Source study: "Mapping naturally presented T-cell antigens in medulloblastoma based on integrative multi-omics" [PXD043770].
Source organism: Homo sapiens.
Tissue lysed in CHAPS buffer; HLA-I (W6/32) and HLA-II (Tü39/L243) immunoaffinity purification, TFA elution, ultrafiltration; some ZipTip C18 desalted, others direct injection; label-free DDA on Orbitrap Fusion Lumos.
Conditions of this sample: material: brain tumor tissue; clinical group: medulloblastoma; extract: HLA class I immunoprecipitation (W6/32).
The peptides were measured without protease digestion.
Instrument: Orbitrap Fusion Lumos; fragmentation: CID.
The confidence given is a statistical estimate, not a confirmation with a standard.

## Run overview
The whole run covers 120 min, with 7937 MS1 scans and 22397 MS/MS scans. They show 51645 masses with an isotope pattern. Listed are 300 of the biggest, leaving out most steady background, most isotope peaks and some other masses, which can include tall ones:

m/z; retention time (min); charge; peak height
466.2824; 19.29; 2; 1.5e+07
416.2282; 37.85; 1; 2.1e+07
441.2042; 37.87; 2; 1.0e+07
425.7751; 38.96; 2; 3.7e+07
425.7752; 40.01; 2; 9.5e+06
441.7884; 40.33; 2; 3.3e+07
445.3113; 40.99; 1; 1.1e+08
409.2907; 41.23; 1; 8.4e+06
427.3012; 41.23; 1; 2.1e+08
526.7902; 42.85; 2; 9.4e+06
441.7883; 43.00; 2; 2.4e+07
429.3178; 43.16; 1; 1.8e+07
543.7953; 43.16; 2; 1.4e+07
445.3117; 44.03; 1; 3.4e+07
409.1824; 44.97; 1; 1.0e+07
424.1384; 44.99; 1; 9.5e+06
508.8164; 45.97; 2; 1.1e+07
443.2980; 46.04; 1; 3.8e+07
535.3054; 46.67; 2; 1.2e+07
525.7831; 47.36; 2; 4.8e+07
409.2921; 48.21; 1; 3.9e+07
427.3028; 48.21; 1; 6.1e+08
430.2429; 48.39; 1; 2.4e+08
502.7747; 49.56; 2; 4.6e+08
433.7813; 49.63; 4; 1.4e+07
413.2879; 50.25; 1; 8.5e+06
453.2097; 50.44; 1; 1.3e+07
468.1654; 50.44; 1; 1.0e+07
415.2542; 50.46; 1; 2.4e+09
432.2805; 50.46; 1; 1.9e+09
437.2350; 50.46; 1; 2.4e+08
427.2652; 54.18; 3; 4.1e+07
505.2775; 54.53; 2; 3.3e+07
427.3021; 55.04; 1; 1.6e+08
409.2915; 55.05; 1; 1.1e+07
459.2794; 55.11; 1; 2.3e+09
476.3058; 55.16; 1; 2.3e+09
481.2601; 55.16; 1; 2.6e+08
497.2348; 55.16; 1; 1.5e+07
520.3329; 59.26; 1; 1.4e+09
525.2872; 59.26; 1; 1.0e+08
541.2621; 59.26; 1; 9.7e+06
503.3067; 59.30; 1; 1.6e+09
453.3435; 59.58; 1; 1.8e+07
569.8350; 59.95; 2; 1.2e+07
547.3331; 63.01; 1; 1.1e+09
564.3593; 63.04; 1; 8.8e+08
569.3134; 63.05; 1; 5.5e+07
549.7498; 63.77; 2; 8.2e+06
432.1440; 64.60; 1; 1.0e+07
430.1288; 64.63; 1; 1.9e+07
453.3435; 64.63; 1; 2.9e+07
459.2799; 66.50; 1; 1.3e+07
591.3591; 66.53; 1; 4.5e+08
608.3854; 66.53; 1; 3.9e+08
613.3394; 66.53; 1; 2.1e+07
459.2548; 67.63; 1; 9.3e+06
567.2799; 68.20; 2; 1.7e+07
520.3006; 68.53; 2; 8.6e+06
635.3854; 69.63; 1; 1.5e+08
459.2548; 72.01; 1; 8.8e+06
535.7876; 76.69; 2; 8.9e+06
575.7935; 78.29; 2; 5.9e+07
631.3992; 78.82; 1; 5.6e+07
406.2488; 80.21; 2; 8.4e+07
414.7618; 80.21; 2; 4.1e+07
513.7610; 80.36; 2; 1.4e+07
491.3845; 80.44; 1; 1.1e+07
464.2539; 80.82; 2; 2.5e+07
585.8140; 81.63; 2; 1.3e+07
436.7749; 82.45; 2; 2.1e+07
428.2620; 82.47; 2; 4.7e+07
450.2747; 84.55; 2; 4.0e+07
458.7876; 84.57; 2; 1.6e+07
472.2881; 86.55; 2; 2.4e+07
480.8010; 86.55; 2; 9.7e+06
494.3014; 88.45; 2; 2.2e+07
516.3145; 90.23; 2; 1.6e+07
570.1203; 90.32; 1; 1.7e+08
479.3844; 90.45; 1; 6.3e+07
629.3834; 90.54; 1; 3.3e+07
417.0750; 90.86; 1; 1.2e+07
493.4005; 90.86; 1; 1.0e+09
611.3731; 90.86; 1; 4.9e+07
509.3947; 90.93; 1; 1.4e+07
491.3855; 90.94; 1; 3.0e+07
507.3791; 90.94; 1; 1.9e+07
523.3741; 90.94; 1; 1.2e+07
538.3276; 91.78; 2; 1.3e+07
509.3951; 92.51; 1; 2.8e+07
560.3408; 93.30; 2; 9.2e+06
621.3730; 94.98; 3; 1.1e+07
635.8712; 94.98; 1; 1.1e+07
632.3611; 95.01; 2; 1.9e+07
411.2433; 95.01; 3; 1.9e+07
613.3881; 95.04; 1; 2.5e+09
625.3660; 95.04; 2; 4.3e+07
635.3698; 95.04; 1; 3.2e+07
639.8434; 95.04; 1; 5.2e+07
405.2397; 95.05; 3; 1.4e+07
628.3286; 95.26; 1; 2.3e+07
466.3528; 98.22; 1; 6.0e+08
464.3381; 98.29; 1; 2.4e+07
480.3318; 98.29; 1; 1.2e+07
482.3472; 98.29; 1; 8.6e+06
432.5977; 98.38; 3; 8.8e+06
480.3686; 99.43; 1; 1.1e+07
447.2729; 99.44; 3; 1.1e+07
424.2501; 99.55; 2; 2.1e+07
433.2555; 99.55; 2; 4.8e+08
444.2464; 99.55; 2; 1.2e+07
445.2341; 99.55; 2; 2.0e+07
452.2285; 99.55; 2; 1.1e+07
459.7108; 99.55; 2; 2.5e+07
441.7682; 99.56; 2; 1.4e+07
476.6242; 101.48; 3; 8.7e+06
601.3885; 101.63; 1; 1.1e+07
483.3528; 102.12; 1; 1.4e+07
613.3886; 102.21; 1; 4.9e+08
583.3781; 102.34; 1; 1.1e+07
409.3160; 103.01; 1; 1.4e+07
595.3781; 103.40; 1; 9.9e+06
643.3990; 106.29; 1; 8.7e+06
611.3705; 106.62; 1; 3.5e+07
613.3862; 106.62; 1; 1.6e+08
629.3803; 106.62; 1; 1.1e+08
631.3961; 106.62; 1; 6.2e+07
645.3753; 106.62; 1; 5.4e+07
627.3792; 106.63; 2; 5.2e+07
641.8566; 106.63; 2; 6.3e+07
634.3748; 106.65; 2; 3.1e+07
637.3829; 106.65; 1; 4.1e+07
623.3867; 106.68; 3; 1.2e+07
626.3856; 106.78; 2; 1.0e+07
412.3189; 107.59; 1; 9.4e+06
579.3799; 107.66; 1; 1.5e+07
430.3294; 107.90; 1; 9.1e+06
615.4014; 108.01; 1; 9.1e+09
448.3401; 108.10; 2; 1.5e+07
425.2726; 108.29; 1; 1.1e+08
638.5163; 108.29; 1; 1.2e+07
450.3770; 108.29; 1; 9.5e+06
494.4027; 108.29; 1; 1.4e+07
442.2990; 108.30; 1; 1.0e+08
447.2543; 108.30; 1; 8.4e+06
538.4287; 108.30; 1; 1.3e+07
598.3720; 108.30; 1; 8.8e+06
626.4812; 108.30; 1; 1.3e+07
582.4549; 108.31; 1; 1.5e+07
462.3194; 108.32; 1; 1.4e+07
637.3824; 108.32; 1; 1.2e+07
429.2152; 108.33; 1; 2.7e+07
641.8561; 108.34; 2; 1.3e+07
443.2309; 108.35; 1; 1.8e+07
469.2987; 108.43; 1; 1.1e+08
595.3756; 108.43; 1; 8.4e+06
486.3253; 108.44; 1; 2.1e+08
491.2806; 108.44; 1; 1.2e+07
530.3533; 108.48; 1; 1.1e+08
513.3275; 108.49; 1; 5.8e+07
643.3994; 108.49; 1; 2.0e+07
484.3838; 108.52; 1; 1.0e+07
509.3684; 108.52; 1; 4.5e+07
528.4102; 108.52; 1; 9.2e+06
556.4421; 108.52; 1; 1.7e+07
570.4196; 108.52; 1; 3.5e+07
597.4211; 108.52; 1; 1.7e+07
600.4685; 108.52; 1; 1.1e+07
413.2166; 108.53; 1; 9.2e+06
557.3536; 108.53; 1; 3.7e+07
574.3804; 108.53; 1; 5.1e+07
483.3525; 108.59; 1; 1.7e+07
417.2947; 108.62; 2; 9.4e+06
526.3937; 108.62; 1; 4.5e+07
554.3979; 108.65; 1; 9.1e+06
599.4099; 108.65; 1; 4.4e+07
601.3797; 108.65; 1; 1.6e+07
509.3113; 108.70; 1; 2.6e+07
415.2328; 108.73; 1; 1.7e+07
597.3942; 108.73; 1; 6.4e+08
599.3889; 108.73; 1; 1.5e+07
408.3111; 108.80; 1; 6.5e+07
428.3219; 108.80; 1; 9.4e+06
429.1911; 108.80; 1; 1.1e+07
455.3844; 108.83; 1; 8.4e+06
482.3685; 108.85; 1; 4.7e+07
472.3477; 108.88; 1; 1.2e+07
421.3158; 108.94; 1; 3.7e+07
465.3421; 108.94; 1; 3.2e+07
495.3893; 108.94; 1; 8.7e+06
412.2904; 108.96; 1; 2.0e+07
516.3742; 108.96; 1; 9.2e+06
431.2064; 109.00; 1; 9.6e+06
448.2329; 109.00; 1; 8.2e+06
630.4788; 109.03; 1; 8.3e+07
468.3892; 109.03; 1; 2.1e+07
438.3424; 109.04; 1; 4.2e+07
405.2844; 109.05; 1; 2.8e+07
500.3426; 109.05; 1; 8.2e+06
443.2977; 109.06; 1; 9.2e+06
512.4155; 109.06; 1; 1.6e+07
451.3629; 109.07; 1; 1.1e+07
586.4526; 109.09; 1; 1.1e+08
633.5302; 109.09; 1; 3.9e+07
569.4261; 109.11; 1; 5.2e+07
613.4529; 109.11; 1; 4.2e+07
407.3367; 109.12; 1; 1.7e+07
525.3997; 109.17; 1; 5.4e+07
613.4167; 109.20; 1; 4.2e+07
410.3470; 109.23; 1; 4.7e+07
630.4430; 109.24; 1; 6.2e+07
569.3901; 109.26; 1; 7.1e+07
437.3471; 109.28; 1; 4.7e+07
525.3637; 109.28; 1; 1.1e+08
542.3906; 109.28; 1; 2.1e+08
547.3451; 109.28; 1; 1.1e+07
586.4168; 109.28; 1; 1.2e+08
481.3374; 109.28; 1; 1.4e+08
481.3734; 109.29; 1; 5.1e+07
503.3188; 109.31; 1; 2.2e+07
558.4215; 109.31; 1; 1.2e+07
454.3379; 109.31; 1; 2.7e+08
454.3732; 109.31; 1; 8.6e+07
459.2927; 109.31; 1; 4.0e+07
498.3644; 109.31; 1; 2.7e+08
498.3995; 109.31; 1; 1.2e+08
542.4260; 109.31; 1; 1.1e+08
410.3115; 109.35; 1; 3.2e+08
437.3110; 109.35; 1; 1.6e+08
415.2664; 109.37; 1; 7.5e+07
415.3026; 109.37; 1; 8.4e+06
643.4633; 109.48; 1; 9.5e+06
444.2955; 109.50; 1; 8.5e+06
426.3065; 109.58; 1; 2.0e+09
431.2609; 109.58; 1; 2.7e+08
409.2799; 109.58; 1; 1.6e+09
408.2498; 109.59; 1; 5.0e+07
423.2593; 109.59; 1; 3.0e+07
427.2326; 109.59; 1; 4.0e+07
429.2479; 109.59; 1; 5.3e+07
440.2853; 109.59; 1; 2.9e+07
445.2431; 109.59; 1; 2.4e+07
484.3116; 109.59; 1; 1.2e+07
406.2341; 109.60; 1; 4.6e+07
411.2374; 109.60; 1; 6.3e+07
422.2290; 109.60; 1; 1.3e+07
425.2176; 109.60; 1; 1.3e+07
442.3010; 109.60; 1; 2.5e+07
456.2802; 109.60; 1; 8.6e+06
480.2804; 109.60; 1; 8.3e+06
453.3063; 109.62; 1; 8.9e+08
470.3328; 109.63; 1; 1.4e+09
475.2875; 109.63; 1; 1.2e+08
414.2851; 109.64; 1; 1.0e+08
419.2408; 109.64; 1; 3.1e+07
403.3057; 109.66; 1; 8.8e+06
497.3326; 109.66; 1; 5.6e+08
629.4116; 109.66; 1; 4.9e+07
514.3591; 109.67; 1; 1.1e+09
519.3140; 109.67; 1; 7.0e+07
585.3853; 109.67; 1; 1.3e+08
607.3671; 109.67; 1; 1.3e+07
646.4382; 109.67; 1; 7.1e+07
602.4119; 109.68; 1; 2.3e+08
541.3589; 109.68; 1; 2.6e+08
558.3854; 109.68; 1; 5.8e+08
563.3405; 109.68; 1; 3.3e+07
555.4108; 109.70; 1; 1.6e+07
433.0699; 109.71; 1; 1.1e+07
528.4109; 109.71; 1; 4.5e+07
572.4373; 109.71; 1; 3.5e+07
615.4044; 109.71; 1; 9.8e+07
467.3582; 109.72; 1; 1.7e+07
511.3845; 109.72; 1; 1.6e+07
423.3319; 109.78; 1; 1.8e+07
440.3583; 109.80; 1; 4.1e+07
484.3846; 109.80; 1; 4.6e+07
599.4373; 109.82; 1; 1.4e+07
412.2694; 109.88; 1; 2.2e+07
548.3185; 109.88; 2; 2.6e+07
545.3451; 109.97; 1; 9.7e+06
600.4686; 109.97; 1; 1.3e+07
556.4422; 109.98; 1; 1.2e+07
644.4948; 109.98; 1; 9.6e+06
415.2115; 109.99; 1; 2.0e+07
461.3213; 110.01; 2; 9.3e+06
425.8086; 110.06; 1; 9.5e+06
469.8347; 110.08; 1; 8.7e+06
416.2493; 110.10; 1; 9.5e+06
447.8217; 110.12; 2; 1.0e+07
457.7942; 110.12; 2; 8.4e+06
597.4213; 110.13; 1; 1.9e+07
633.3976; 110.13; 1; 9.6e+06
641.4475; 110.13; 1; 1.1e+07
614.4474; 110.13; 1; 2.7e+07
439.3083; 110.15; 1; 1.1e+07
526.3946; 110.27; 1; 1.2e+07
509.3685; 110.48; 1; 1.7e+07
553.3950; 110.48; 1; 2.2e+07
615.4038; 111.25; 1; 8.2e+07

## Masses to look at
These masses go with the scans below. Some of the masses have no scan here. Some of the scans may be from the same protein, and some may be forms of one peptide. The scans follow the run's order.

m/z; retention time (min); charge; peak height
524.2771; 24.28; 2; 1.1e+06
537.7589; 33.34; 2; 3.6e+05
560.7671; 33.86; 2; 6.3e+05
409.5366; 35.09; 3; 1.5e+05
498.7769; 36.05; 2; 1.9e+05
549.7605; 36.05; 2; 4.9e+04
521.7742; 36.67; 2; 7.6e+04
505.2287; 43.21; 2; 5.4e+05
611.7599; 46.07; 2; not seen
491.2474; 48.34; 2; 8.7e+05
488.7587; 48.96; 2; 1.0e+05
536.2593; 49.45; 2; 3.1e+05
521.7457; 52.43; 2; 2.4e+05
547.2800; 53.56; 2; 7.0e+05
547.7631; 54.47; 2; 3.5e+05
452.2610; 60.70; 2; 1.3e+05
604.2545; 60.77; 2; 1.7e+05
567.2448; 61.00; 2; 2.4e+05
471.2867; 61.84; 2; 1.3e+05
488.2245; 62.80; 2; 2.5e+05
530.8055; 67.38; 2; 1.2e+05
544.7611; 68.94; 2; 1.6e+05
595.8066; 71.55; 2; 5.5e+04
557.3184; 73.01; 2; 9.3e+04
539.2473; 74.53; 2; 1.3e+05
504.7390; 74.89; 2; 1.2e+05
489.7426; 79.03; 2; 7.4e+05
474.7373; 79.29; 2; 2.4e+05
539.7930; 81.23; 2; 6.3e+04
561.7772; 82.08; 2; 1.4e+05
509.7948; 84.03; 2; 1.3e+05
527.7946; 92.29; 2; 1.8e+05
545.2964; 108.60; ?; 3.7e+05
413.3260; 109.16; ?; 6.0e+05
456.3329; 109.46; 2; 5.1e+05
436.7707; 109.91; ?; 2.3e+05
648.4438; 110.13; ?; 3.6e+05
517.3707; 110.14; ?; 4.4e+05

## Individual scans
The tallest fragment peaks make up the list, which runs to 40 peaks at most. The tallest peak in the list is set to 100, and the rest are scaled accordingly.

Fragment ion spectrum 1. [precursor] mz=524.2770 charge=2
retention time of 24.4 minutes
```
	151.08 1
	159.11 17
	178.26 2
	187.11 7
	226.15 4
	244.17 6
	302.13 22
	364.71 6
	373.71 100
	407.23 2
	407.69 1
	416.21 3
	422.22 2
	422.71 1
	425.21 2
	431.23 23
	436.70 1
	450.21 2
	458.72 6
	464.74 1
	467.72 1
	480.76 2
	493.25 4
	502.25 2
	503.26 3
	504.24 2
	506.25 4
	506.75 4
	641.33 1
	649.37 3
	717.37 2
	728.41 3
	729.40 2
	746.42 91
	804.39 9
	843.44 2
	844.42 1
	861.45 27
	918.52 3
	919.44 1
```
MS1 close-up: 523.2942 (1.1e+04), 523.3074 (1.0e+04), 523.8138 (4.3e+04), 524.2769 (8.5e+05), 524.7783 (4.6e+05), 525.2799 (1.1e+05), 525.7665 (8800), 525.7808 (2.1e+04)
Annotated peaks: 244.17 [y2], 407.23 [y3], 649.37 [y5], 746.42 [y6], 373.71 [y6^2], 861.45 [y7], 431.23 [y7^2], 480.76 [y8^2], 187.11 [b2], 302.13 [b3], 641.33 [b6], 804.39 [b7], 226.15 [y2-H2O], 503.26 [y4-H2O], 504.24 [y4-NH3], 843.44 [y7-H2O], 844.42 [y7-NH3], 422.22 [y7-H2O^2], 422.71 [y7-NH3^2], 159.11 [a2]
Candidate: SVDPKNYPK - near certain, 99%
Source protein: Interleukin-1 beta (IL1B, P01584)

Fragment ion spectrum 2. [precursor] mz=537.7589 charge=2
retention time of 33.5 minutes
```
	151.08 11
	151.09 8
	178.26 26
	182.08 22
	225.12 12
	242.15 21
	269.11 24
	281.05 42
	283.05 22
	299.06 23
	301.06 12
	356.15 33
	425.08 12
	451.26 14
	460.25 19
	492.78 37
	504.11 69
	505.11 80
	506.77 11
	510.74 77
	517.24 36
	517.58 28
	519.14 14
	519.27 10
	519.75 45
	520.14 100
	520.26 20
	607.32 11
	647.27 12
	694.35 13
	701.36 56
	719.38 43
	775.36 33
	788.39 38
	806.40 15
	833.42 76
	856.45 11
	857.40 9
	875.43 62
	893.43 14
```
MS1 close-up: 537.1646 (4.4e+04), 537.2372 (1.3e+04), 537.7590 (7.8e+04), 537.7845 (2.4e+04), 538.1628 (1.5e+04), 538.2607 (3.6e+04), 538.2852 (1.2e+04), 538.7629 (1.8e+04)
Annotated peaks: 182.08 [y1], 269.11 [y2], 356.15 [y3], 647.27 [y5], 775.36 [y6], 719.38 [b6], 806.40 [b7], 893.43 [b8], 857.40 [y7-NH3], 701.36 [b6-H2O], 788.39 [b7-H2O], 875.43 [b8-H2O]
Candidate: EAVKQYSSY - near certain, 99%
Source protein: 6-phosphofructo-2-kinase/fructose-2,6-bisphosphatase 3 (PFKFB3, Q16875)

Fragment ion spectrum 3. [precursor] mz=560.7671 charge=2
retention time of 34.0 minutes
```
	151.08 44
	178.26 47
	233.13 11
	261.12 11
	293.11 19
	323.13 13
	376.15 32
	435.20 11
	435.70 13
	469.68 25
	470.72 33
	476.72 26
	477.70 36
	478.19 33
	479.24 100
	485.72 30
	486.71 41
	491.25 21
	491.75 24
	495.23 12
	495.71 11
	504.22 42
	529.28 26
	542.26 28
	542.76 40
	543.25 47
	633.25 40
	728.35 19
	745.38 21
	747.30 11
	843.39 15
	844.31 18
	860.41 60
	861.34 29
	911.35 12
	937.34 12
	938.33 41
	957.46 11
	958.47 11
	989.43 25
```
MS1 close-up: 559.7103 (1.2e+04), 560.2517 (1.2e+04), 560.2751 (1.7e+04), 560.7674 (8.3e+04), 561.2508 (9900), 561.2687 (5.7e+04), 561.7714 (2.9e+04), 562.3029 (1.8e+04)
Annotated peaks: 745.38 [y6], 860.41 [y7], 957.46 [y8], 479.24 [y8^2], 261.12 [b2], 376.15 [b3], 633.25 [b5], 747.30 [b6], 861.34 [b7], 989.43 [b8], 728.35 [y6-NH3], 470.72 [y8-NH3^2], 844.31 [b7-NH3], 486.71 [b8-NH3^2], 233.13 [a2], 958.47 [y8 M+1]
Candidate: YPDQENNKL - near certain, 99%
Source protein: Follistatin-related protein 1 (FSTL1, Q12841)

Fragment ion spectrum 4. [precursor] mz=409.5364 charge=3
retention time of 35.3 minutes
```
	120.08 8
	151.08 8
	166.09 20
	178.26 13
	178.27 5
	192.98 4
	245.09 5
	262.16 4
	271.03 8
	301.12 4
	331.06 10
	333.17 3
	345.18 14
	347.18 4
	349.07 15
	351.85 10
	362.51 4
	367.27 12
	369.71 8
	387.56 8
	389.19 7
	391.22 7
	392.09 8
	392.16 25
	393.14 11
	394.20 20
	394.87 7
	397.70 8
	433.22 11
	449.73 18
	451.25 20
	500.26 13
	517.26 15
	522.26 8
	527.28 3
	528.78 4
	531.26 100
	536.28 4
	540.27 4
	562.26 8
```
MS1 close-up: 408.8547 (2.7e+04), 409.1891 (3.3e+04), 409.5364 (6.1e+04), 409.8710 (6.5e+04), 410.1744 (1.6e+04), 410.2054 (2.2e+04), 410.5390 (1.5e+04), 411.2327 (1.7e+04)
Annotated peaks: 166.09 [y1], 333.17 [y5^2], 397.70 [y6^2], 433.22 [b3], 562.26 [b4], 449.73 [b7^2], 531.26 [b8^2], 522.26 [b8-H2O^2], 500.26 [KHAY internal], 120.08 [imm F]
Candidate: RFEEKHAYF - near certain, 99%
Source protein: Crooked neck-like protein 1 (CRNKL1, Q9BZJ0)

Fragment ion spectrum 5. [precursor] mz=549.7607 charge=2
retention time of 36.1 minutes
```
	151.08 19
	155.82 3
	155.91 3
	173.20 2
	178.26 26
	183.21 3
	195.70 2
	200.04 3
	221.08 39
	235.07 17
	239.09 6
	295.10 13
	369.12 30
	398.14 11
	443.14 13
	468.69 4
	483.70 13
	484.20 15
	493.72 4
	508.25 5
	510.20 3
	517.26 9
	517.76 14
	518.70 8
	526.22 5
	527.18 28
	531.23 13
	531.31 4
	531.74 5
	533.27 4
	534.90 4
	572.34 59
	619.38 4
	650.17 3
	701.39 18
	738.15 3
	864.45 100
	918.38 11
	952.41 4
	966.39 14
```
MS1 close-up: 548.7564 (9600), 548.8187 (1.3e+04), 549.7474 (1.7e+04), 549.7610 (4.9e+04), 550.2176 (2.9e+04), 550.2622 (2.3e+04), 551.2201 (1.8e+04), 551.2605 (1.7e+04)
Annotated peaks: 572.34 [y6], 701.39 [y7], 864.45 [y8], 235.07 [b2], 398.14 [b3], 527.18 [b4], 952.41 [b9], 517.76 [prec-CH4SO^2]
Candidate: SM(+15.99)YEPGSALK - very likely, 90%
Source protein: ARF GTPase-activating protein GIT1 (GIT1, Q9Y2X7)

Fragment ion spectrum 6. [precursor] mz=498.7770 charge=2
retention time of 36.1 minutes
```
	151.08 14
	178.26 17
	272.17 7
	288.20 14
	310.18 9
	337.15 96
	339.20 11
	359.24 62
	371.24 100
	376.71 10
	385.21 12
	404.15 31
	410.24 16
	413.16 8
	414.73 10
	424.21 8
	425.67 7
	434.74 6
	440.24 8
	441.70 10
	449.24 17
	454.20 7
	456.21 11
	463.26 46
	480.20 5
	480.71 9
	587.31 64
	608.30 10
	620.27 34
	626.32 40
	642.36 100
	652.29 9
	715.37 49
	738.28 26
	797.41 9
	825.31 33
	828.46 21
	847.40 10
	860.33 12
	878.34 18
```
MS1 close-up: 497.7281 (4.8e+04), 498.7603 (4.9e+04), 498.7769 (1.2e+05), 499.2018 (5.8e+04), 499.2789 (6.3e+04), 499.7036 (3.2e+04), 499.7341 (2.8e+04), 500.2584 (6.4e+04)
Annotated peaks: 371.24 [y3], 587.31 [y5], 715.37 [y6], 828.46 [y7], 414.73 [y7^2], 463.26 [y8^2], 410.24 [b4], 626.32 [b6], 440.24 [b8^2], 151.08 [b2-H2O], 608.30 [b6-H2O], 339.20 [PIQ internal]
Candidate: APIQSEPRV - near certain, 99%
Source protein: Large proline-rich protein BAG6 (BAG6, P46379)

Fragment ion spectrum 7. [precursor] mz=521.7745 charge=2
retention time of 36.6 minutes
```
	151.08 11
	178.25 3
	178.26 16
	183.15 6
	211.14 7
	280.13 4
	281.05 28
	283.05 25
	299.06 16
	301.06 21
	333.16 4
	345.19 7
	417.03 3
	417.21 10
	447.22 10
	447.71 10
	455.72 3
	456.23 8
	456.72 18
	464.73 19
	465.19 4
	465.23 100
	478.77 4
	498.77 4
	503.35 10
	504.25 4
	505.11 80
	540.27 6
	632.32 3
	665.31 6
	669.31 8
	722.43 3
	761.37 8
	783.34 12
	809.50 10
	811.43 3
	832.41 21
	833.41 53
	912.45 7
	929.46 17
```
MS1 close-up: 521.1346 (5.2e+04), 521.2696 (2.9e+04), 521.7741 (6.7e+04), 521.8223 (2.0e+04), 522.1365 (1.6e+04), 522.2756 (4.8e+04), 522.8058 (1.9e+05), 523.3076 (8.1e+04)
Annotated peaks: 632.32 [y5], 761.37 [y6], 832.41 [y7], 929.46 [y8], 465.23 [y8^2], 211.14 [b2], 540.27 [b5], 669.31 [b6], 783.34 [b7], 456.23 [b8^2], 456.72 [y8-NH3^2], 447.22 [b8-H2O^2], 447.71 [b8-NH3^2], 183.15 [a2]
Candidate: IPAEEENKL - near certain, 99%
Source protein: Protein Jumonji (JARID2, Q92833)

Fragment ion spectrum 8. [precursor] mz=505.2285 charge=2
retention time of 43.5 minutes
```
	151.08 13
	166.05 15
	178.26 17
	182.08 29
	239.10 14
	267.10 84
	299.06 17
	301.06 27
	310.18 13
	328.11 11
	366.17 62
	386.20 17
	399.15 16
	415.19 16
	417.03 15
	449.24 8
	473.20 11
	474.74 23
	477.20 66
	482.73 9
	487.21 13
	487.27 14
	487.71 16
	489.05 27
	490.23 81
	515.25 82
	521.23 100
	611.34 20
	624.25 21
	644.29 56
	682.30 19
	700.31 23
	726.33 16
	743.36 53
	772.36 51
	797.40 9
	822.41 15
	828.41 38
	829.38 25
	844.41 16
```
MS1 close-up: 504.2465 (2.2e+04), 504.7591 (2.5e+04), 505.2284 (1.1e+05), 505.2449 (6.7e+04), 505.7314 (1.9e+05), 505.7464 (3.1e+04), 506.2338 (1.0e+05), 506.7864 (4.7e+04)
Annotated peaks: 166.05 [y1], 267.10 [y2], 366.17 [y3], 624.25 [y5], 386.20 [b4], 515.25 [b5], 644.29 [b6], 743.36 [b7], 844.41 [b8], 477.20 [y4-H2O], 726.33 [b7-NH3]
Candidate: SANLEEVTM(+15.99) - near certain, 99%
Source protein: Protein DEK (DEK, P35659)
Another precursor seems to contribute: YPTQPGQGY/2 at m/z 505.73, with 182.08 [y1], 239.10 [y2], 490.23 [b4], 521.23 [y5], 772.36 [b7], 829.38 [b8]

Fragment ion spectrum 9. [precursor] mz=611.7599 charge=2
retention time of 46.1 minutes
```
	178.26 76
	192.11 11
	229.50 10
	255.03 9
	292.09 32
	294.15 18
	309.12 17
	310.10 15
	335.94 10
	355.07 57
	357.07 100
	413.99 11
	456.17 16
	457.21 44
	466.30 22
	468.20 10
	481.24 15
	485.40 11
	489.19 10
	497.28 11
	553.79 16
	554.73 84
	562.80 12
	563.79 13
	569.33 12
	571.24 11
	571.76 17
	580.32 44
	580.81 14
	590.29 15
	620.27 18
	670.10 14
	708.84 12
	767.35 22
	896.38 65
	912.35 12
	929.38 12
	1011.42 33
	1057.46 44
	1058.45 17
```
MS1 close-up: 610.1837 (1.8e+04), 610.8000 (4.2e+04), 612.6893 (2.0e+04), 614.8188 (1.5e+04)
Annotated peaks: 294.15 [y2], 457.21 [y3], 620.27 [y4], 767.35 [y5], 896.38 [y6], 1011.42 [y7], 554.73 [y8^2], 456.17 [b4], 929.38 [b7], 1057.46 [b8], 309.12 [b3-H2O], 310.10 [b3-NH3], 912.35 [b7-NH3], 489.19 [PDEF internal]
Candidate: NPDEFYYKM(+15.99) - near certain, 99%
Source protein: Probable U3 small nucleolar RNA-associated protein 11 (UTP11, Q9Y3A2)

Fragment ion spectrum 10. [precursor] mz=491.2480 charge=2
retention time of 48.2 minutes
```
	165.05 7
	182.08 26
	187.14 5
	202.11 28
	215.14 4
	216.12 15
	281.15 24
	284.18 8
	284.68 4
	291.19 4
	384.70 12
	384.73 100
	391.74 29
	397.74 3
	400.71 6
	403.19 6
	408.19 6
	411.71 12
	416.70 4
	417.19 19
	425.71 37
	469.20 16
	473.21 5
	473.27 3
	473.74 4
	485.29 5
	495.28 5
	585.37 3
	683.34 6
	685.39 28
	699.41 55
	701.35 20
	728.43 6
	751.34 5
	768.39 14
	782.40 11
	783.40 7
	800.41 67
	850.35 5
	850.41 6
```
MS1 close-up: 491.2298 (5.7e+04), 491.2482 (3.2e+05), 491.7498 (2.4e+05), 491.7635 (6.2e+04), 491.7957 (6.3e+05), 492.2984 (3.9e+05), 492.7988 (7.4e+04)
Annotated peaks: 182.08 [y1], 281.15 [y2], 495.28 [y4], 701.35 [b7], 800.41 [b8], 469.20 [b5-H2O], 683.34 [b7-H2O], 782.40 [b8-H2O]
Candidate: TAEGQTIVY - very likely, 90%
Source protein: Nuclear transcription factor Y subunit alpha (NFYA, P23511)

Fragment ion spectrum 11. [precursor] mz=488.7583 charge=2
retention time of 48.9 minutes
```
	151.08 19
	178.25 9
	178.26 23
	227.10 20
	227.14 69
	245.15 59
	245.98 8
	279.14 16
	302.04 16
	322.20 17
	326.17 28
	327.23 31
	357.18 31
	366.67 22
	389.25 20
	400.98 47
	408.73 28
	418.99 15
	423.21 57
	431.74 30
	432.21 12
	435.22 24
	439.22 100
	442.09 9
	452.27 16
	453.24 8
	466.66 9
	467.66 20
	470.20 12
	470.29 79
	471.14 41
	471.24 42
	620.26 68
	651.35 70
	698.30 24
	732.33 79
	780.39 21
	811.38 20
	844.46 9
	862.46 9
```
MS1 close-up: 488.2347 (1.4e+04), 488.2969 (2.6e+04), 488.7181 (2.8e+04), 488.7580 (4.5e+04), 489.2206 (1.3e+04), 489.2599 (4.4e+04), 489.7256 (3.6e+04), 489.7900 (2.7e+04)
Annotated peaks: 651.35 [y6], 780.39 [y7], 439.22 [y8^2], 326.17 [b3], 732.33 [b7], 366.67 [b7^2], 423.21 [b8^2]
Candidate: VPEPDGHII - near certain, 99%
Source protein: Phospholipid-transporting ATPase VD (ATP10D, Q9P241)

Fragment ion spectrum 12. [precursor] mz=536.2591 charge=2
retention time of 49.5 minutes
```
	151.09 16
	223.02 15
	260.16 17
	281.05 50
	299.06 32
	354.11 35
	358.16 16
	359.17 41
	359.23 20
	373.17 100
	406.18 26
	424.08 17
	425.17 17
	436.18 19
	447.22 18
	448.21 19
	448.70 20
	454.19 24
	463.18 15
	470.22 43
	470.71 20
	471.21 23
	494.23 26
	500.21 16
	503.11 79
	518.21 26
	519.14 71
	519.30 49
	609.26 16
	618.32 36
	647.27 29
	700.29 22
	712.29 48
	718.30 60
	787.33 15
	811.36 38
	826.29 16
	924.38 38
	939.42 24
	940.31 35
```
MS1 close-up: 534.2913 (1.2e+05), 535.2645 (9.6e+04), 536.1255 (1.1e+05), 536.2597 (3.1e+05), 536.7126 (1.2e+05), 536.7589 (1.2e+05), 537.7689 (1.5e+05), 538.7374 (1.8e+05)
Annotated peaks: 454.19 [y4], 618.32 [b6], 436.18 [y4-H2O]
Candidate: FAAQTVGNTY - toss-up, 60%
Source protein: UBX domain-containing protein 4 (UBXN4, Q92575), if the peptide is right

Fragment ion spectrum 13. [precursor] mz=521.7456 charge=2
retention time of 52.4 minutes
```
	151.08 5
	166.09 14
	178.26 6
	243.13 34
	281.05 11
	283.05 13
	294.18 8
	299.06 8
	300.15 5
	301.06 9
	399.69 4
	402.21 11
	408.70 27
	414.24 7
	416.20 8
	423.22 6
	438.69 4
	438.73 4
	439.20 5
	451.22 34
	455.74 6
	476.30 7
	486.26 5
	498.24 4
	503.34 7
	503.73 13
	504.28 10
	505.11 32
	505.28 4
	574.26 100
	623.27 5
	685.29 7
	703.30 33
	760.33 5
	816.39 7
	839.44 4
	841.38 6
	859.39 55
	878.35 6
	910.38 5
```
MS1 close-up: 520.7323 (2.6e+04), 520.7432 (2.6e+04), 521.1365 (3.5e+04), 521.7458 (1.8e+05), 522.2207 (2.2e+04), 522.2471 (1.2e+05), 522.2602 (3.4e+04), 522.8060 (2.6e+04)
Annotated peaks: 166.09 [y1], 402.21 [y3], 574.26 [y5], 703.30 [y6], 816.39 [y7], 408.70 [y7^2], 439.20 [b8^2], 685.29 [y6-H2O], 399.69 [y7-H2O^2], 451.22 [b4-H2O], 623.27 [b6-H2O], 760.33 [b7-H2O], 859.39 [b8-H2O], 243.13 [LE internal], 300.15 [LEG internal]
Candidate: EPLEGDHVF - near certain, 99%
Source protein: Tribbles homolog 2 (TRIB2, Q92519)

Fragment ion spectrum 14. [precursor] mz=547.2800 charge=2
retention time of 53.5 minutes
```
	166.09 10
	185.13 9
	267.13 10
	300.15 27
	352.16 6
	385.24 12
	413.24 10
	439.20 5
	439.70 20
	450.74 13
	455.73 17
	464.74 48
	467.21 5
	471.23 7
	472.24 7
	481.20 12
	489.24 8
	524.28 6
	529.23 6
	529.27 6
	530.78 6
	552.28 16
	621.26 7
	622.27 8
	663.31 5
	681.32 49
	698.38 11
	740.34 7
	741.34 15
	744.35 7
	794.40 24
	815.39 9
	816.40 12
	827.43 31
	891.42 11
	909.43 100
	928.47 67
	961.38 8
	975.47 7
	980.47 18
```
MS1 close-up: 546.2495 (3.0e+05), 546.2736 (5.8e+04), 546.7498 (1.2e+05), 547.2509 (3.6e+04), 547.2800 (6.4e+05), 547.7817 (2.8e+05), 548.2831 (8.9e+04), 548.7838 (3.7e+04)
Annotated peaks: 166.09 [y1], 267.13 [y2], 552.28 [y4], 681.32 [y5], 794.40 [y6], 909.43 [y7], 980.47 [y8], 185.13 [b2], 300.15 [b3], 413.24 [b4], 698.38 [b6], 827.43 [b7], 928.47 [b8], 464.74 [b8^2], 663.31 [y5-H2O], 891.42 [y7-H2O], 455.73 [b8-H2O^2], 385.24 [a4]
Candidate: IADLERETF - near certain, 99%
Source protein: Protein virilizer homolog (VIRMA, Q69YN4)

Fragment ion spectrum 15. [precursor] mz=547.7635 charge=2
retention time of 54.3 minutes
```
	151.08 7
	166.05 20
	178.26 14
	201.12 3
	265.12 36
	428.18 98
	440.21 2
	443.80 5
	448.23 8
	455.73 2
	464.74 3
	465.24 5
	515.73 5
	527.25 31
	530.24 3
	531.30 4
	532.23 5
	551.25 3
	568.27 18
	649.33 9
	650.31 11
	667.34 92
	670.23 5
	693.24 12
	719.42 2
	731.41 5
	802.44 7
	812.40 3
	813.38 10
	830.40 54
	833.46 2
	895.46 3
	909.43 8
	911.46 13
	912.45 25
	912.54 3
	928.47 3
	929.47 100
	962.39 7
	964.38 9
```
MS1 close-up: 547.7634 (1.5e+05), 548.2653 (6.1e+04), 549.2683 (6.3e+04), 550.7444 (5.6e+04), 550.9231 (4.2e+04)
Annotated peaks: 166.05 [y1], 265.12 [y2], 428.18 [y3], 527.25 [y4], 568.27 [b5], 667.34 [b6], 830.40 [b7], 929.47 [b8], 201.12 [y2-CH4SO], 551.25 [b5-NH3], 649.33 [b6-H2O], 650.31 [b6-NH3], 812.40 [b7-H2O], 813.38 [b7-NH3], 911.46 [b8-H2O], 912.45 [b8-NH3]
Candidate: QPDNIVYVM(+15.99) - near certain, 99%
Source protein: Signal recognition particle subunit SRP54 (SRP54, P61011)

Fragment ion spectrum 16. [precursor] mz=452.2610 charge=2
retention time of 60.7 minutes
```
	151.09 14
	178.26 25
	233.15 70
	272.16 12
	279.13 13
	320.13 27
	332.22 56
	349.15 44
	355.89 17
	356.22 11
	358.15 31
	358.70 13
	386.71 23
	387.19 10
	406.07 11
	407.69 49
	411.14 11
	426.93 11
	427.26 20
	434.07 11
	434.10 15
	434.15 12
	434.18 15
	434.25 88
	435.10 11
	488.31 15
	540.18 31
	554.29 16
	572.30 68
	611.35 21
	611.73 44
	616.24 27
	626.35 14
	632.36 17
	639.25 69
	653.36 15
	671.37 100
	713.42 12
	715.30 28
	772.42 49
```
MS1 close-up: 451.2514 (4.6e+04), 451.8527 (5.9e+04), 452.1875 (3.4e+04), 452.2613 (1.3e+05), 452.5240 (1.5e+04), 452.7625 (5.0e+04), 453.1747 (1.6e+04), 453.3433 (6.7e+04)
Annotated peaks: 233.15 [y2], 332.22 [y3], 488.31 [y5], 632.36 [y7], 272.16 [b3], 572.30 [b7], 671.37 [b8], 772.42 [b9], 713.42 [y8-H2O], 554.29 [b7-H2O], 653.36 [b8-H2O]
Candidate: TAVGSGVVTL - near certain, 99%
Source protein: Sodium-dependent phosphate transporter 1 (SLC20A1, Q8WUM9) (or a close relative)

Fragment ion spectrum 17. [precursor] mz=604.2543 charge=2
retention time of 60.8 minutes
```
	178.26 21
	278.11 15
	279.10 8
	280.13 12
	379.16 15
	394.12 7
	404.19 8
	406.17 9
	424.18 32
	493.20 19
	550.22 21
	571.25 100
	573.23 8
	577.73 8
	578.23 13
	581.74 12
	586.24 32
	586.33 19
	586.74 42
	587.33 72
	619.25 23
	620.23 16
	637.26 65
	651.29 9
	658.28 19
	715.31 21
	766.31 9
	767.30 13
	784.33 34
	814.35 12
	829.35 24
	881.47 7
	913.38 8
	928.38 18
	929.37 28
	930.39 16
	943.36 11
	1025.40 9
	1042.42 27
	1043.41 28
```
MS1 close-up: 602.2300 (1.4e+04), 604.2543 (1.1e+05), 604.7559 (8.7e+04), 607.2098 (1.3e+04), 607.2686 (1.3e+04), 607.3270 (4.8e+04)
Annotated peaks: 280.13 [y2], 424.18 [y4], 571.25 [y5], 658.28 [y6], 715.31 [y7], 829.35 [y8], 930.39 [y9], 278.11 [b2], 379.16 [b3], 493.20 [b4], 550.22 [b5], 637.26 [b6], 784.33 [b7], 928.38 [b9], 1042.42 [b10], 406.17 [y4-H2O], 619.25 [b6-H2O], 620.23 [b6-NH3], 766.31 [b7-H2O], 767.30 [b7-NH3], 1025.40 [b10-NH3], 1043.41 [b10 M+1]
Candidate: NYTNGSFGSNF - near certain, 99%
Source protein: Probable ATP-dependent RNA helicase DDX5 (DDX5, P17844)

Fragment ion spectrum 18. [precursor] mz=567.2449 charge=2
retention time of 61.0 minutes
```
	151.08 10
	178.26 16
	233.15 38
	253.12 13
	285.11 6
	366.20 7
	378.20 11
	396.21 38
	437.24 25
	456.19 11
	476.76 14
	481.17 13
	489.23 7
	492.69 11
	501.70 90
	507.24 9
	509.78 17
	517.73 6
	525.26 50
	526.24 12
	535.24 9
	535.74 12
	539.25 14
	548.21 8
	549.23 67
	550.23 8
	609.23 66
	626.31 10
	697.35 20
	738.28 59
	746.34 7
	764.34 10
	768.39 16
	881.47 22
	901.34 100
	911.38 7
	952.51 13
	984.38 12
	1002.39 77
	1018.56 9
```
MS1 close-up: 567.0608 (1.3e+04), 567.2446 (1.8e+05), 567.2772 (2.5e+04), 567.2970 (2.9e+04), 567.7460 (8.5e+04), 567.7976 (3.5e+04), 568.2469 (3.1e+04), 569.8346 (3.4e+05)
Annotated peaks: 233.15 [y2], 396.21 [y3], 525.26 [y4], 481.17 [b4], 609.23 [b5], 738.28 [b6], 901.34 [b7], 1002.39 [b8], 378.20 [y3-H2O], 507.24 [y4-H2O], 764.34 [y6-H2O], 911.38 [y7-H2O], 984.38 [b8-H2O]
Candidate: FGM(+15.99)EQEYTL - near certain, 99%
Source protein: Glutamine synthetase (GLUL, P15104)

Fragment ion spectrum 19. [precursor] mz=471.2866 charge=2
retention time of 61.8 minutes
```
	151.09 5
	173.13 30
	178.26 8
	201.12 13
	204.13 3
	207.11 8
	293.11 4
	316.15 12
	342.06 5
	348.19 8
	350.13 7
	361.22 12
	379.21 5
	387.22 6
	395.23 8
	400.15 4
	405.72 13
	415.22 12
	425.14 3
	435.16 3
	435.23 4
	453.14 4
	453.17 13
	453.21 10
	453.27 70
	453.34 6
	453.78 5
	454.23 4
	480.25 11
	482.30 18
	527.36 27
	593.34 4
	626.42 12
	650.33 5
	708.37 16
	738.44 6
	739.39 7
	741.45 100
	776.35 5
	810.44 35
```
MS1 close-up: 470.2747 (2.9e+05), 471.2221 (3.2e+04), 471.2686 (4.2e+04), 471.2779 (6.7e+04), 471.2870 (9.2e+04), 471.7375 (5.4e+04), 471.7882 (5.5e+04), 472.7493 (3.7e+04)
Annotated peaks: 204.13 [y2], 527.36 [y5], 626.42 [y6], 741.45 [y7], 201.12 [b2], 316.15 [b3], 415.22 [b4], 738.44 [b7], 173.13 [a2], 387.22 [a4]
Candidate: SLDVPLIGK - near certain, 99%
Source protein: Neuronal acetylcholine receptor subunit beta-4 (CHRNB4, P30926)

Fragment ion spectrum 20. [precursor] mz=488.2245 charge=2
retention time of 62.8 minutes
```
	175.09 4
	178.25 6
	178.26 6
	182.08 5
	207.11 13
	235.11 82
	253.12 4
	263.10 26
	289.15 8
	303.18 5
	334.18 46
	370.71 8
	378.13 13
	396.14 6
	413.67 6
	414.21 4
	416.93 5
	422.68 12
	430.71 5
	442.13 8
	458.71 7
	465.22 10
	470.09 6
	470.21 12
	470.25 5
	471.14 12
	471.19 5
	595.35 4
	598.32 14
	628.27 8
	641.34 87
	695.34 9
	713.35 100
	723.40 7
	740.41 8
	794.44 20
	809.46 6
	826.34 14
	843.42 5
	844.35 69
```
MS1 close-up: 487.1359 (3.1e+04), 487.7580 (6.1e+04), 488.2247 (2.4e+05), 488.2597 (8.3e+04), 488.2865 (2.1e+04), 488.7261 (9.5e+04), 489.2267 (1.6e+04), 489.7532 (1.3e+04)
Annotated peaks: 598.32 [y5], 713.35 [y6], 430.71 [y7^2], 263.10 [b2], 378.13 [b3], 628.27 [b5], 844.35 [b7], 422.68 [b7^2], 695.34 [y6-H2O], 826.34 [b7-H2O], 413.67 [b7-H2O^2], 235.11 [a2]
Candidate: DFDLHSEL - near certain, 99%
Source protein: Protein virilizer homolog (VIRMA, Q69YN4)

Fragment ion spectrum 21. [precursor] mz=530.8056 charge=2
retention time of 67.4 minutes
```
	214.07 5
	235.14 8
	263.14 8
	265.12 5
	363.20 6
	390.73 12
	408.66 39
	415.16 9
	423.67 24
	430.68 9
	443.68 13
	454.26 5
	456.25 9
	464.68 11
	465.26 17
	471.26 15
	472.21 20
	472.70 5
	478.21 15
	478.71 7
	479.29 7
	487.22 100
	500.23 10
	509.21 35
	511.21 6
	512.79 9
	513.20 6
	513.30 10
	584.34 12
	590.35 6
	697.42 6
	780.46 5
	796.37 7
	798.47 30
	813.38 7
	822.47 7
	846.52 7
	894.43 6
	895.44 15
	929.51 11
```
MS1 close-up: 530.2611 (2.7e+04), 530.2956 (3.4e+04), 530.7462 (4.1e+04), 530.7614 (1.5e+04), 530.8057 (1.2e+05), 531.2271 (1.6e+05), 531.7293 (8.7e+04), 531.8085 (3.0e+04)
Annotated peaks: 471.26 [y4], 584.34 [y5], 697.42 [y6], 798.47 [y7], 263.14 [b2], 590.35 [b5], 929.51 [b8], 465.26 [b8^2], 780.46 [y7-H2O], 390.73 [y7-H2O^2], 456.25 [b8-H2O^2], 235.14 [a2]
Candidate: VYTLLTTHL - near certain, 99%
Source protein: Type 2 DNA topoisomerase 6 subunit B-like (TOP6BL, Q8N6T0)

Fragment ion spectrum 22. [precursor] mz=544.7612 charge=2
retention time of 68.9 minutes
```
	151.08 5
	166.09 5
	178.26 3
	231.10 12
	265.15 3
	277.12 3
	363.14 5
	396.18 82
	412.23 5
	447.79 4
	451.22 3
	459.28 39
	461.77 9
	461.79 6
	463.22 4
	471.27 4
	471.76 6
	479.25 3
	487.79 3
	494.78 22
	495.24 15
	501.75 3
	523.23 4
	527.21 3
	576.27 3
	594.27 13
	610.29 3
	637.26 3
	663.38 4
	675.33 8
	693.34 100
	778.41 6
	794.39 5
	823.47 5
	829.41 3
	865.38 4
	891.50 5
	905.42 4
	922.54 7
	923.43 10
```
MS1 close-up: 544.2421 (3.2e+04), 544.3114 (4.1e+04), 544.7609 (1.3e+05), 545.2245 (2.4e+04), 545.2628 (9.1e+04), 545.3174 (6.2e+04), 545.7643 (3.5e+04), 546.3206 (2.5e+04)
Annotated peaks: 166.09 [y1], 396.18 [y3], 495.24 [y4], 594.27 [b5], 693.34 [b6], 794.39 [b7], 923.43 [b8], 277.12 [y2-H2O], 576.27 [b5-H2O], 675.33 [b6-H2O], 905.42 [b8-H2O], 231.10 [TE internal]
Candidate: TYTEVVTEF - near certain, 99%
Source protein: Adipocyte enhancer-binding protein 1 (AEBP1, Q8IUX7)
Another precursor seems to contribute: VPLDERIVF/2 at m/z 544.31, with 265.15 [y2], 663.38 [y5], 778.41 [y6], 823.47 [b7], 891.50 [y7], 922.54 [b8]

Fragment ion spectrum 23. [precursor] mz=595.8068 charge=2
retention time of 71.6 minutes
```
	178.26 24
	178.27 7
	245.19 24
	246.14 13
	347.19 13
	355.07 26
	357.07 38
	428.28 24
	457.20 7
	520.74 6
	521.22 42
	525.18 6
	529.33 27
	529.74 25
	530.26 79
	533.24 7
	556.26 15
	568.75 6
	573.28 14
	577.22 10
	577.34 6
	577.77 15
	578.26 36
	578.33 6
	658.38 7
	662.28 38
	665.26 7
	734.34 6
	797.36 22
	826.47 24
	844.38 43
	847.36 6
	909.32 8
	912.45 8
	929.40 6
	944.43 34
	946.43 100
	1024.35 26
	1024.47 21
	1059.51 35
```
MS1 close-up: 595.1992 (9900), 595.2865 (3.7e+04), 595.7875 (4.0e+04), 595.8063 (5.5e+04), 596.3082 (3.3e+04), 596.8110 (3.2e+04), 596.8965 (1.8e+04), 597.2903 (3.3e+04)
Annotated peaks: 245.19 [y2], 529.33 [y5], 658.38 [y6], 826.47 [y8], 533.24 [b5], 662.28 [b6], 847.36 [b8], 946.43 [b9], 1059.51 [b10], 929.40 [b9-NH3]
Candidate: SYNPAENAVLL - near certain, 99%
Source protein: Coatomer subunit alpha (COPA, P53621)

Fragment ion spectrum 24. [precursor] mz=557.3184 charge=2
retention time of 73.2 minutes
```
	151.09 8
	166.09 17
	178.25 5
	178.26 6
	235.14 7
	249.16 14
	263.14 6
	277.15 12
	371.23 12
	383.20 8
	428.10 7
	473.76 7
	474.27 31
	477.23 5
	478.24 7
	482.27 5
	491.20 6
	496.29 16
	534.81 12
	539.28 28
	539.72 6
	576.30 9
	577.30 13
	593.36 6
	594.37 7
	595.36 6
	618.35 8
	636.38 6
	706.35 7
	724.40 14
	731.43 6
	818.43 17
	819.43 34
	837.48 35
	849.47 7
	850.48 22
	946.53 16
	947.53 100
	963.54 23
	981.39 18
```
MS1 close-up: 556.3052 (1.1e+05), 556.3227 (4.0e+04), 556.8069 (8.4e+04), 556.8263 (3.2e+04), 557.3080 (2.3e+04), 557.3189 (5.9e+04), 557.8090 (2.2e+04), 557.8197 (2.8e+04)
Annotated peaks: 383.20 [y3], 496.29 [y4], 595.36 [y5], 724.40 [y6], 837.48 [y7], 277.15 [b2], 618.35 [b5], 731.43 [b6], 850.48 [b7-H2O], 249.16 [a2]
Candidate: IYLEVIHNL - near certain, 99%
Source protein: DnaJ homolog subfamily C member 10 (DNAJC10, Q8IXB1)
Another precursor seems to contribute: VYDVVELKF/2 at m/z 556.31, with 166.09 [y1], 263.14 [b2], 477.23 [b4], 576.30 [b5], 818.43 [b7], 849.47 [y7], 946.53 [b8]

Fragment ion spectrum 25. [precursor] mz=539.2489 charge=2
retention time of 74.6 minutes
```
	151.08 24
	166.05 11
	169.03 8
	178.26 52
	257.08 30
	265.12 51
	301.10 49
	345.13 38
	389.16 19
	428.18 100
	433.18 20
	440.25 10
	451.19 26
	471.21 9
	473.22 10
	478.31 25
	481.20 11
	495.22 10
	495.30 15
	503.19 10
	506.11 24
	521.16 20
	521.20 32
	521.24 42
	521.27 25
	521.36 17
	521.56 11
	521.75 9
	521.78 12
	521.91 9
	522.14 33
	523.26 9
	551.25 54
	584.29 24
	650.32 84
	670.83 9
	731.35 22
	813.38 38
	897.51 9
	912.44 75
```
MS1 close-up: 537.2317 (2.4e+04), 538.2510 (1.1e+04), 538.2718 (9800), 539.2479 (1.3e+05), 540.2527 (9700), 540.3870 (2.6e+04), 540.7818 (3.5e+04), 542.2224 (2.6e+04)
Against scan 15, this peptide measures about 17.03 Da lighter. Shared peaks include scan 15's y1, y2 and y3. Moved by the same mass: that scan's b5 to 551.25, b6 to 650.32, b7 to 813.38, b8 to 912.44.
Annotated peaks: 166.05 [y1], 265.12 [y2], 428.18 [y3], 551.25 [b5], 650.32 [b6], 813.38 [b7], 912.44 [b8]
Candidate: (-17.03)-QPDNIVYVM(+15.99) - near certain, 98%
Source protein: Signal recognition particle subunit SRP54 (SRP54, P61011)

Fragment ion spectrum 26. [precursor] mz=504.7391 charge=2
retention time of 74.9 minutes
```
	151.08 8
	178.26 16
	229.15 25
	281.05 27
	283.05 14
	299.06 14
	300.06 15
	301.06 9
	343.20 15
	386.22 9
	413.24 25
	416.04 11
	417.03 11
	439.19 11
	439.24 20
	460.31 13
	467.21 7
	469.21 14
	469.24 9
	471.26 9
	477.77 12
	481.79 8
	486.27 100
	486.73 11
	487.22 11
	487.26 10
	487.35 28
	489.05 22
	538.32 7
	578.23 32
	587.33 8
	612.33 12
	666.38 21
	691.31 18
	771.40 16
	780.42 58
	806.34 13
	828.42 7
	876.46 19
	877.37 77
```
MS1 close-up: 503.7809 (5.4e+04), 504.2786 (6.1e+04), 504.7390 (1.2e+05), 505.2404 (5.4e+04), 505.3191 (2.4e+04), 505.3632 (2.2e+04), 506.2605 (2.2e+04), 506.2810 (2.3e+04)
Annotated peaks: 578.23 [b5], 691.31 [b6], 806.34 [b7], 877.37 [b8], 413.24 [y4-H2O]
Candidate: FPM(+15.99)ADLDAL - near certain, 98%
Source protein: TOM1-like protein 2 (TOM1L2, Q6ZVM7)

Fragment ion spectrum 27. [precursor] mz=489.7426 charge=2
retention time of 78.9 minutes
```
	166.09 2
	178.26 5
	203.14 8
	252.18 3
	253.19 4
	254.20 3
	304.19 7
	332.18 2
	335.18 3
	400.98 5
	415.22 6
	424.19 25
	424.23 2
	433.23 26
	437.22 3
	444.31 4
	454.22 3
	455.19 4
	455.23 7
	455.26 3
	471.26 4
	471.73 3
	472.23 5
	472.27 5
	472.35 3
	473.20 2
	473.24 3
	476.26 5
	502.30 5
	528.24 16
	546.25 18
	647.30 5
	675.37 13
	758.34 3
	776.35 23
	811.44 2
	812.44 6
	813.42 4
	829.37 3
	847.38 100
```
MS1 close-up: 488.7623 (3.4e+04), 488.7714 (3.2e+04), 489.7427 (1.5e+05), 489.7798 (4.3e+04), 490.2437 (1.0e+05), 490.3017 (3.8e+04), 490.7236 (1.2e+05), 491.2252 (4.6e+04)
Annotated peaks: 203.14 [y2], 332.18 [y3], 433.23 [y4], 546.25 [b5], 647.30 [b6], 776.35 [b7], 847.38 [b8], 528.24 [b5-H2O], 758.34 [b7-H2O], 829.37 [b8-H2O]
Candidate: DPFSVTEAL - near certain, 99%
Source protein: Glutamine synthetase (GLUL, P15104)

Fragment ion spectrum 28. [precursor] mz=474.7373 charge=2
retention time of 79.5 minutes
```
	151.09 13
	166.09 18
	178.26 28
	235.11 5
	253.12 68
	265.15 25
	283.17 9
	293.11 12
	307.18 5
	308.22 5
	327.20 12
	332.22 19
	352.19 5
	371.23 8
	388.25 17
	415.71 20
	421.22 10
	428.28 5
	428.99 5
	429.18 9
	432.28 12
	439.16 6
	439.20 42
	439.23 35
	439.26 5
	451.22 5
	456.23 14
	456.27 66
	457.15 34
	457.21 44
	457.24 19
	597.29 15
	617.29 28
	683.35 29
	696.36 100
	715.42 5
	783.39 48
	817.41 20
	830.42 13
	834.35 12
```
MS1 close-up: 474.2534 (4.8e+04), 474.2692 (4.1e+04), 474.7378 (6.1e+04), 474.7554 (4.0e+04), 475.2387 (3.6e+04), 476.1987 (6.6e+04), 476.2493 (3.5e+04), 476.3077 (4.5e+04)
Annotated peaks: 166.09 [y1], 253.12 [y2], 352.19 [y3], 597.29 [b6], 696.36 [b7], 783.39 [b8], 235.11 [y2-H2O]
Candidate: DPVGDIVSF - very likely, 90%
Source protein: FAS-associated factor 2 (FAF2, Q96CS3)

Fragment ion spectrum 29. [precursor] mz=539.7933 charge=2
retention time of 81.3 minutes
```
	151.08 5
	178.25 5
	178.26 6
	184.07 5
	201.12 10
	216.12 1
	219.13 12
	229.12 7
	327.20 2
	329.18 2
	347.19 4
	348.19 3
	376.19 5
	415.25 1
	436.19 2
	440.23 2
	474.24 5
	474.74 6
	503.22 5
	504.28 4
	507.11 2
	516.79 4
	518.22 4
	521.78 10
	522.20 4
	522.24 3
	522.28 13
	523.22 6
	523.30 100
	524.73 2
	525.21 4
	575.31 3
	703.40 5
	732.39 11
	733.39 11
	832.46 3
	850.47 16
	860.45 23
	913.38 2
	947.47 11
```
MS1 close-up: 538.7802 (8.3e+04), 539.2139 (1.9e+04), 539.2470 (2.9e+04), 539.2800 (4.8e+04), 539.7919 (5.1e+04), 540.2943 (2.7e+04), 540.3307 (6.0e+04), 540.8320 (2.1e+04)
Annotated peaks: 219.13 [y2], 347.19 [y3], 575.31 [y5], 703.40 [y6], 850.47 [y7], 229.12 [b2], 376.19 [b3], 504.28 [b4], 732.39 [b6], 860.45 [b7], 474.24 [b8^2], 329.18 [y3-H2O], 832.46 [y7-H2O], 201.12 [a2], 348.19 [a3], 474.74 [b8^2 M+1]
Candidate: DLFKDIQSL - near certain, 99%
Source protein: EH domain-containing protein 1 (EHD1, Q9H4M9)

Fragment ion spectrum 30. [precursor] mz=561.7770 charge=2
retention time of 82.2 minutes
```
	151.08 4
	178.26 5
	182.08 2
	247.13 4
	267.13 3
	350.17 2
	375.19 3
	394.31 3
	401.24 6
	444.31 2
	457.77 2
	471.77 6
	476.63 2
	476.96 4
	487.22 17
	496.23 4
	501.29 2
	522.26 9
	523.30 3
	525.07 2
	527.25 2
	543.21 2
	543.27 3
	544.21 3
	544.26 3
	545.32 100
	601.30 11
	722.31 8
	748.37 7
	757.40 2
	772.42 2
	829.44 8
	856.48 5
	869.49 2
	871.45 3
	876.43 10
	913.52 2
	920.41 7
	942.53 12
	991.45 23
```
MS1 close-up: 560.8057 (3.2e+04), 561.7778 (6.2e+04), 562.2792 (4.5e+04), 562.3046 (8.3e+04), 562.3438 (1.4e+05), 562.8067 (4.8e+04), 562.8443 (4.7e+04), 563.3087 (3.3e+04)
Annotated peaks: 247.13 [y2], 375.19 [y3], 522.26 [y4], 601.30 [b5], 748.37 [b6], 876.43 [b7], 991.45 [b8]
Candidate: FPEQVFQDL - near certain, 99%
Source protein: Microtubule-actin cross-linking factor 1, isoforms 6/7 (MACF1, O94854)

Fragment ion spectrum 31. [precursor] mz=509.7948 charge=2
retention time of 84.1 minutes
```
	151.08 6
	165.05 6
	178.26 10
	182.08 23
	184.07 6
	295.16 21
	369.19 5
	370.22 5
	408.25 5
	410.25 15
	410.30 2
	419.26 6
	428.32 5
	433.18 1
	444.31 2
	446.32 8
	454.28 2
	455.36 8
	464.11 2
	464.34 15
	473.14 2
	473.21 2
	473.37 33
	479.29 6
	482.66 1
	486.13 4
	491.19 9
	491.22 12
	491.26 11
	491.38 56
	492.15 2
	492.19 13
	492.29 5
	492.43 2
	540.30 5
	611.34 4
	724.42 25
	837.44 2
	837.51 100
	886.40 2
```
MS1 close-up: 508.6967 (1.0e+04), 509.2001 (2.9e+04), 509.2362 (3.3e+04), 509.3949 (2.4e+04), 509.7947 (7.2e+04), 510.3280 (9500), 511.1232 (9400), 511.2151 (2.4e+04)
Annotated peaks: 182.08 [y1], 295.16 [y2], 408.25 [y3], 479.29 [y4], 540.30 [b5], 611.34 [b6], 724.42 [b7], 837.51 [b8]
Candidate: VPTELALLY - near certain, 99%
Source protein: Transmembrane protein 19 (TMEM19, Q96HH6)

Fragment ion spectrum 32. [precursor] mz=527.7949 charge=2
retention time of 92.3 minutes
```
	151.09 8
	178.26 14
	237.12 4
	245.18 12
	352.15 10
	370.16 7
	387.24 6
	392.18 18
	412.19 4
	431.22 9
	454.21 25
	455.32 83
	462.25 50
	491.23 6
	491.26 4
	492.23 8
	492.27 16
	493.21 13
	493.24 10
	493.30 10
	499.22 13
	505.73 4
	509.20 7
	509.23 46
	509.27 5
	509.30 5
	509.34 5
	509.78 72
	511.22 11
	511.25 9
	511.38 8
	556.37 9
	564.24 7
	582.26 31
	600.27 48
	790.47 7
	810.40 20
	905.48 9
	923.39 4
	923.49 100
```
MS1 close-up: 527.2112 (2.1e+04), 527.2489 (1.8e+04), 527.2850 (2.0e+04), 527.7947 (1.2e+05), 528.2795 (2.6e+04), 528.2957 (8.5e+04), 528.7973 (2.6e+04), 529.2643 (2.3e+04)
Annotated peaks: 245.18 [y2], 455.32 [y4], 556.37 [y5], 790.47 [y7], 412.19 [b3], 499.22 [b4], 600.27 [b5], 810.40 [b7], 923.49 [b8], 582.26 [b5-H2O], 905.48 [b8-H2O], 237.12 [a2]
Candidate: TYFSTPLLL - near certain, 99%
Source protein: Malate dehydrogenase, mitochondrial (MDH2, P40926)

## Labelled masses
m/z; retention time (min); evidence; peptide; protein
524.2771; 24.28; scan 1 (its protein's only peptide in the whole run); SVDPKNYPK; IL1B (rests on one peptide)
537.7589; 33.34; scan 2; EAVKQYSSY; PFKFB3
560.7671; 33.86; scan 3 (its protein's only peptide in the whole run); YPDQENNKL; FSTL1 (rests on one peptide)
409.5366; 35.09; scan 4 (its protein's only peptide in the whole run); RFEEKHAYF; CRNKL1 (rests on one peptide)
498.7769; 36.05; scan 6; APIQSEPRV; BAG6
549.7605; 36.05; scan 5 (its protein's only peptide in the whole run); SM(+15.99)YEPGSALK; GIT1 (rests on one peptide)
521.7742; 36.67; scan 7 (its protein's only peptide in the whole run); IPAEEENKL; JARID2 (rests on one peptide)
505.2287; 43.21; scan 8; SANLEEVTM(+15.99); DEK
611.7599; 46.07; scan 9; NPDEFYYKM(+15.99); UTP11
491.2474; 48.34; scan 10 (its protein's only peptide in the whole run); TAEGQTIVY; NFYA (rests on one peptide)
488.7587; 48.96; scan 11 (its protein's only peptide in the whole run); VPEPDGHII; ATP10D (rests on one peptide)
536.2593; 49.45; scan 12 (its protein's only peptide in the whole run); FAAQTVGNTY (uncertain); UBXN4, if the peptide is right (rests on one peptide)
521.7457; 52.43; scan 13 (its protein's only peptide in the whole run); EPLEGDHVF; TRIB2 (rests on one peptide)
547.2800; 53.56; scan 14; IADLERETF; VIRMA
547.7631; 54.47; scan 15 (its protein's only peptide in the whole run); QPDNIVYVM(+15.99); SRP54 (rests on one peptide)
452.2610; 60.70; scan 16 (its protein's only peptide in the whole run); TAVGSGVVTL; SLC20A1 (or a close relative) (rests on one peptide)
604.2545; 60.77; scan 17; NYTNGSFGSNF; DDX5
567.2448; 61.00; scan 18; FGM(+15.99)EQEYTL; GLUL
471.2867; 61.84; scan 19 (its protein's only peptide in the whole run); SLDVPLIGK; CHRNB4 (rests on one peptide)
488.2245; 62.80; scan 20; DFDLHSEL; VIRMA
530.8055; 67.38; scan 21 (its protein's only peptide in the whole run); VYTLLTTHL; TOP6BL (rests on one peptide)
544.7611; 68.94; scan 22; TYTEVVTEF; AEBP1
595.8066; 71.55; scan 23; SYNPAENAVLL; COPA
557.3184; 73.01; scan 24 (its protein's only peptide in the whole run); IYLEVIHNL; DNAJC10 (rests on one peptide)
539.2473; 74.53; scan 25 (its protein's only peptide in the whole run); (-17.03)-QPDNIVYVM(+15.99); SRP54 (rests on one peptide)
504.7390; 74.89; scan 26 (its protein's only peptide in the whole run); FPM(+15.99)ADLDAL; TOM1L2 (rests on one peptide)
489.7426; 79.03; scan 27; DPFSVTEAL; GLUL
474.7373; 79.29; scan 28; DPVGDIVSF; FAF2
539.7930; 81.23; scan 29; DLFKDIQSL; EHD1
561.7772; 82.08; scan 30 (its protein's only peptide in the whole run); FPEQVFQDL; MACF1 (rests on one peptide)
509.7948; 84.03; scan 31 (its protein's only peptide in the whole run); VPTELALLY; TMEM19 (rests on one peptide)
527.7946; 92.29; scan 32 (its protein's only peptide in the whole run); TYFSTPLLL; MDH2 (rests on one peptide)
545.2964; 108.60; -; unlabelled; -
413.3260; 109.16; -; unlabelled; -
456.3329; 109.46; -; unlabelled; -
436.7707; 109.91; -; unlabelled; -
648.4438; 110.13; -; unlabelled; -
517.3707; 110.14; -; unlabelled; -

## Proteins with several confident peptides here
- Scans 14 and 20: 2 peptides of Protein virilizer homolog (VIRMA, Q69YN4). These scans cover residues 308-316 and 1562-1569 of its 1812 residues.
- Scans 18 and 27: 2 peptides of Glutamine synthetase (GLUL, P15104). These scans cover residues 131-139 and 347-355 of its 373 residues.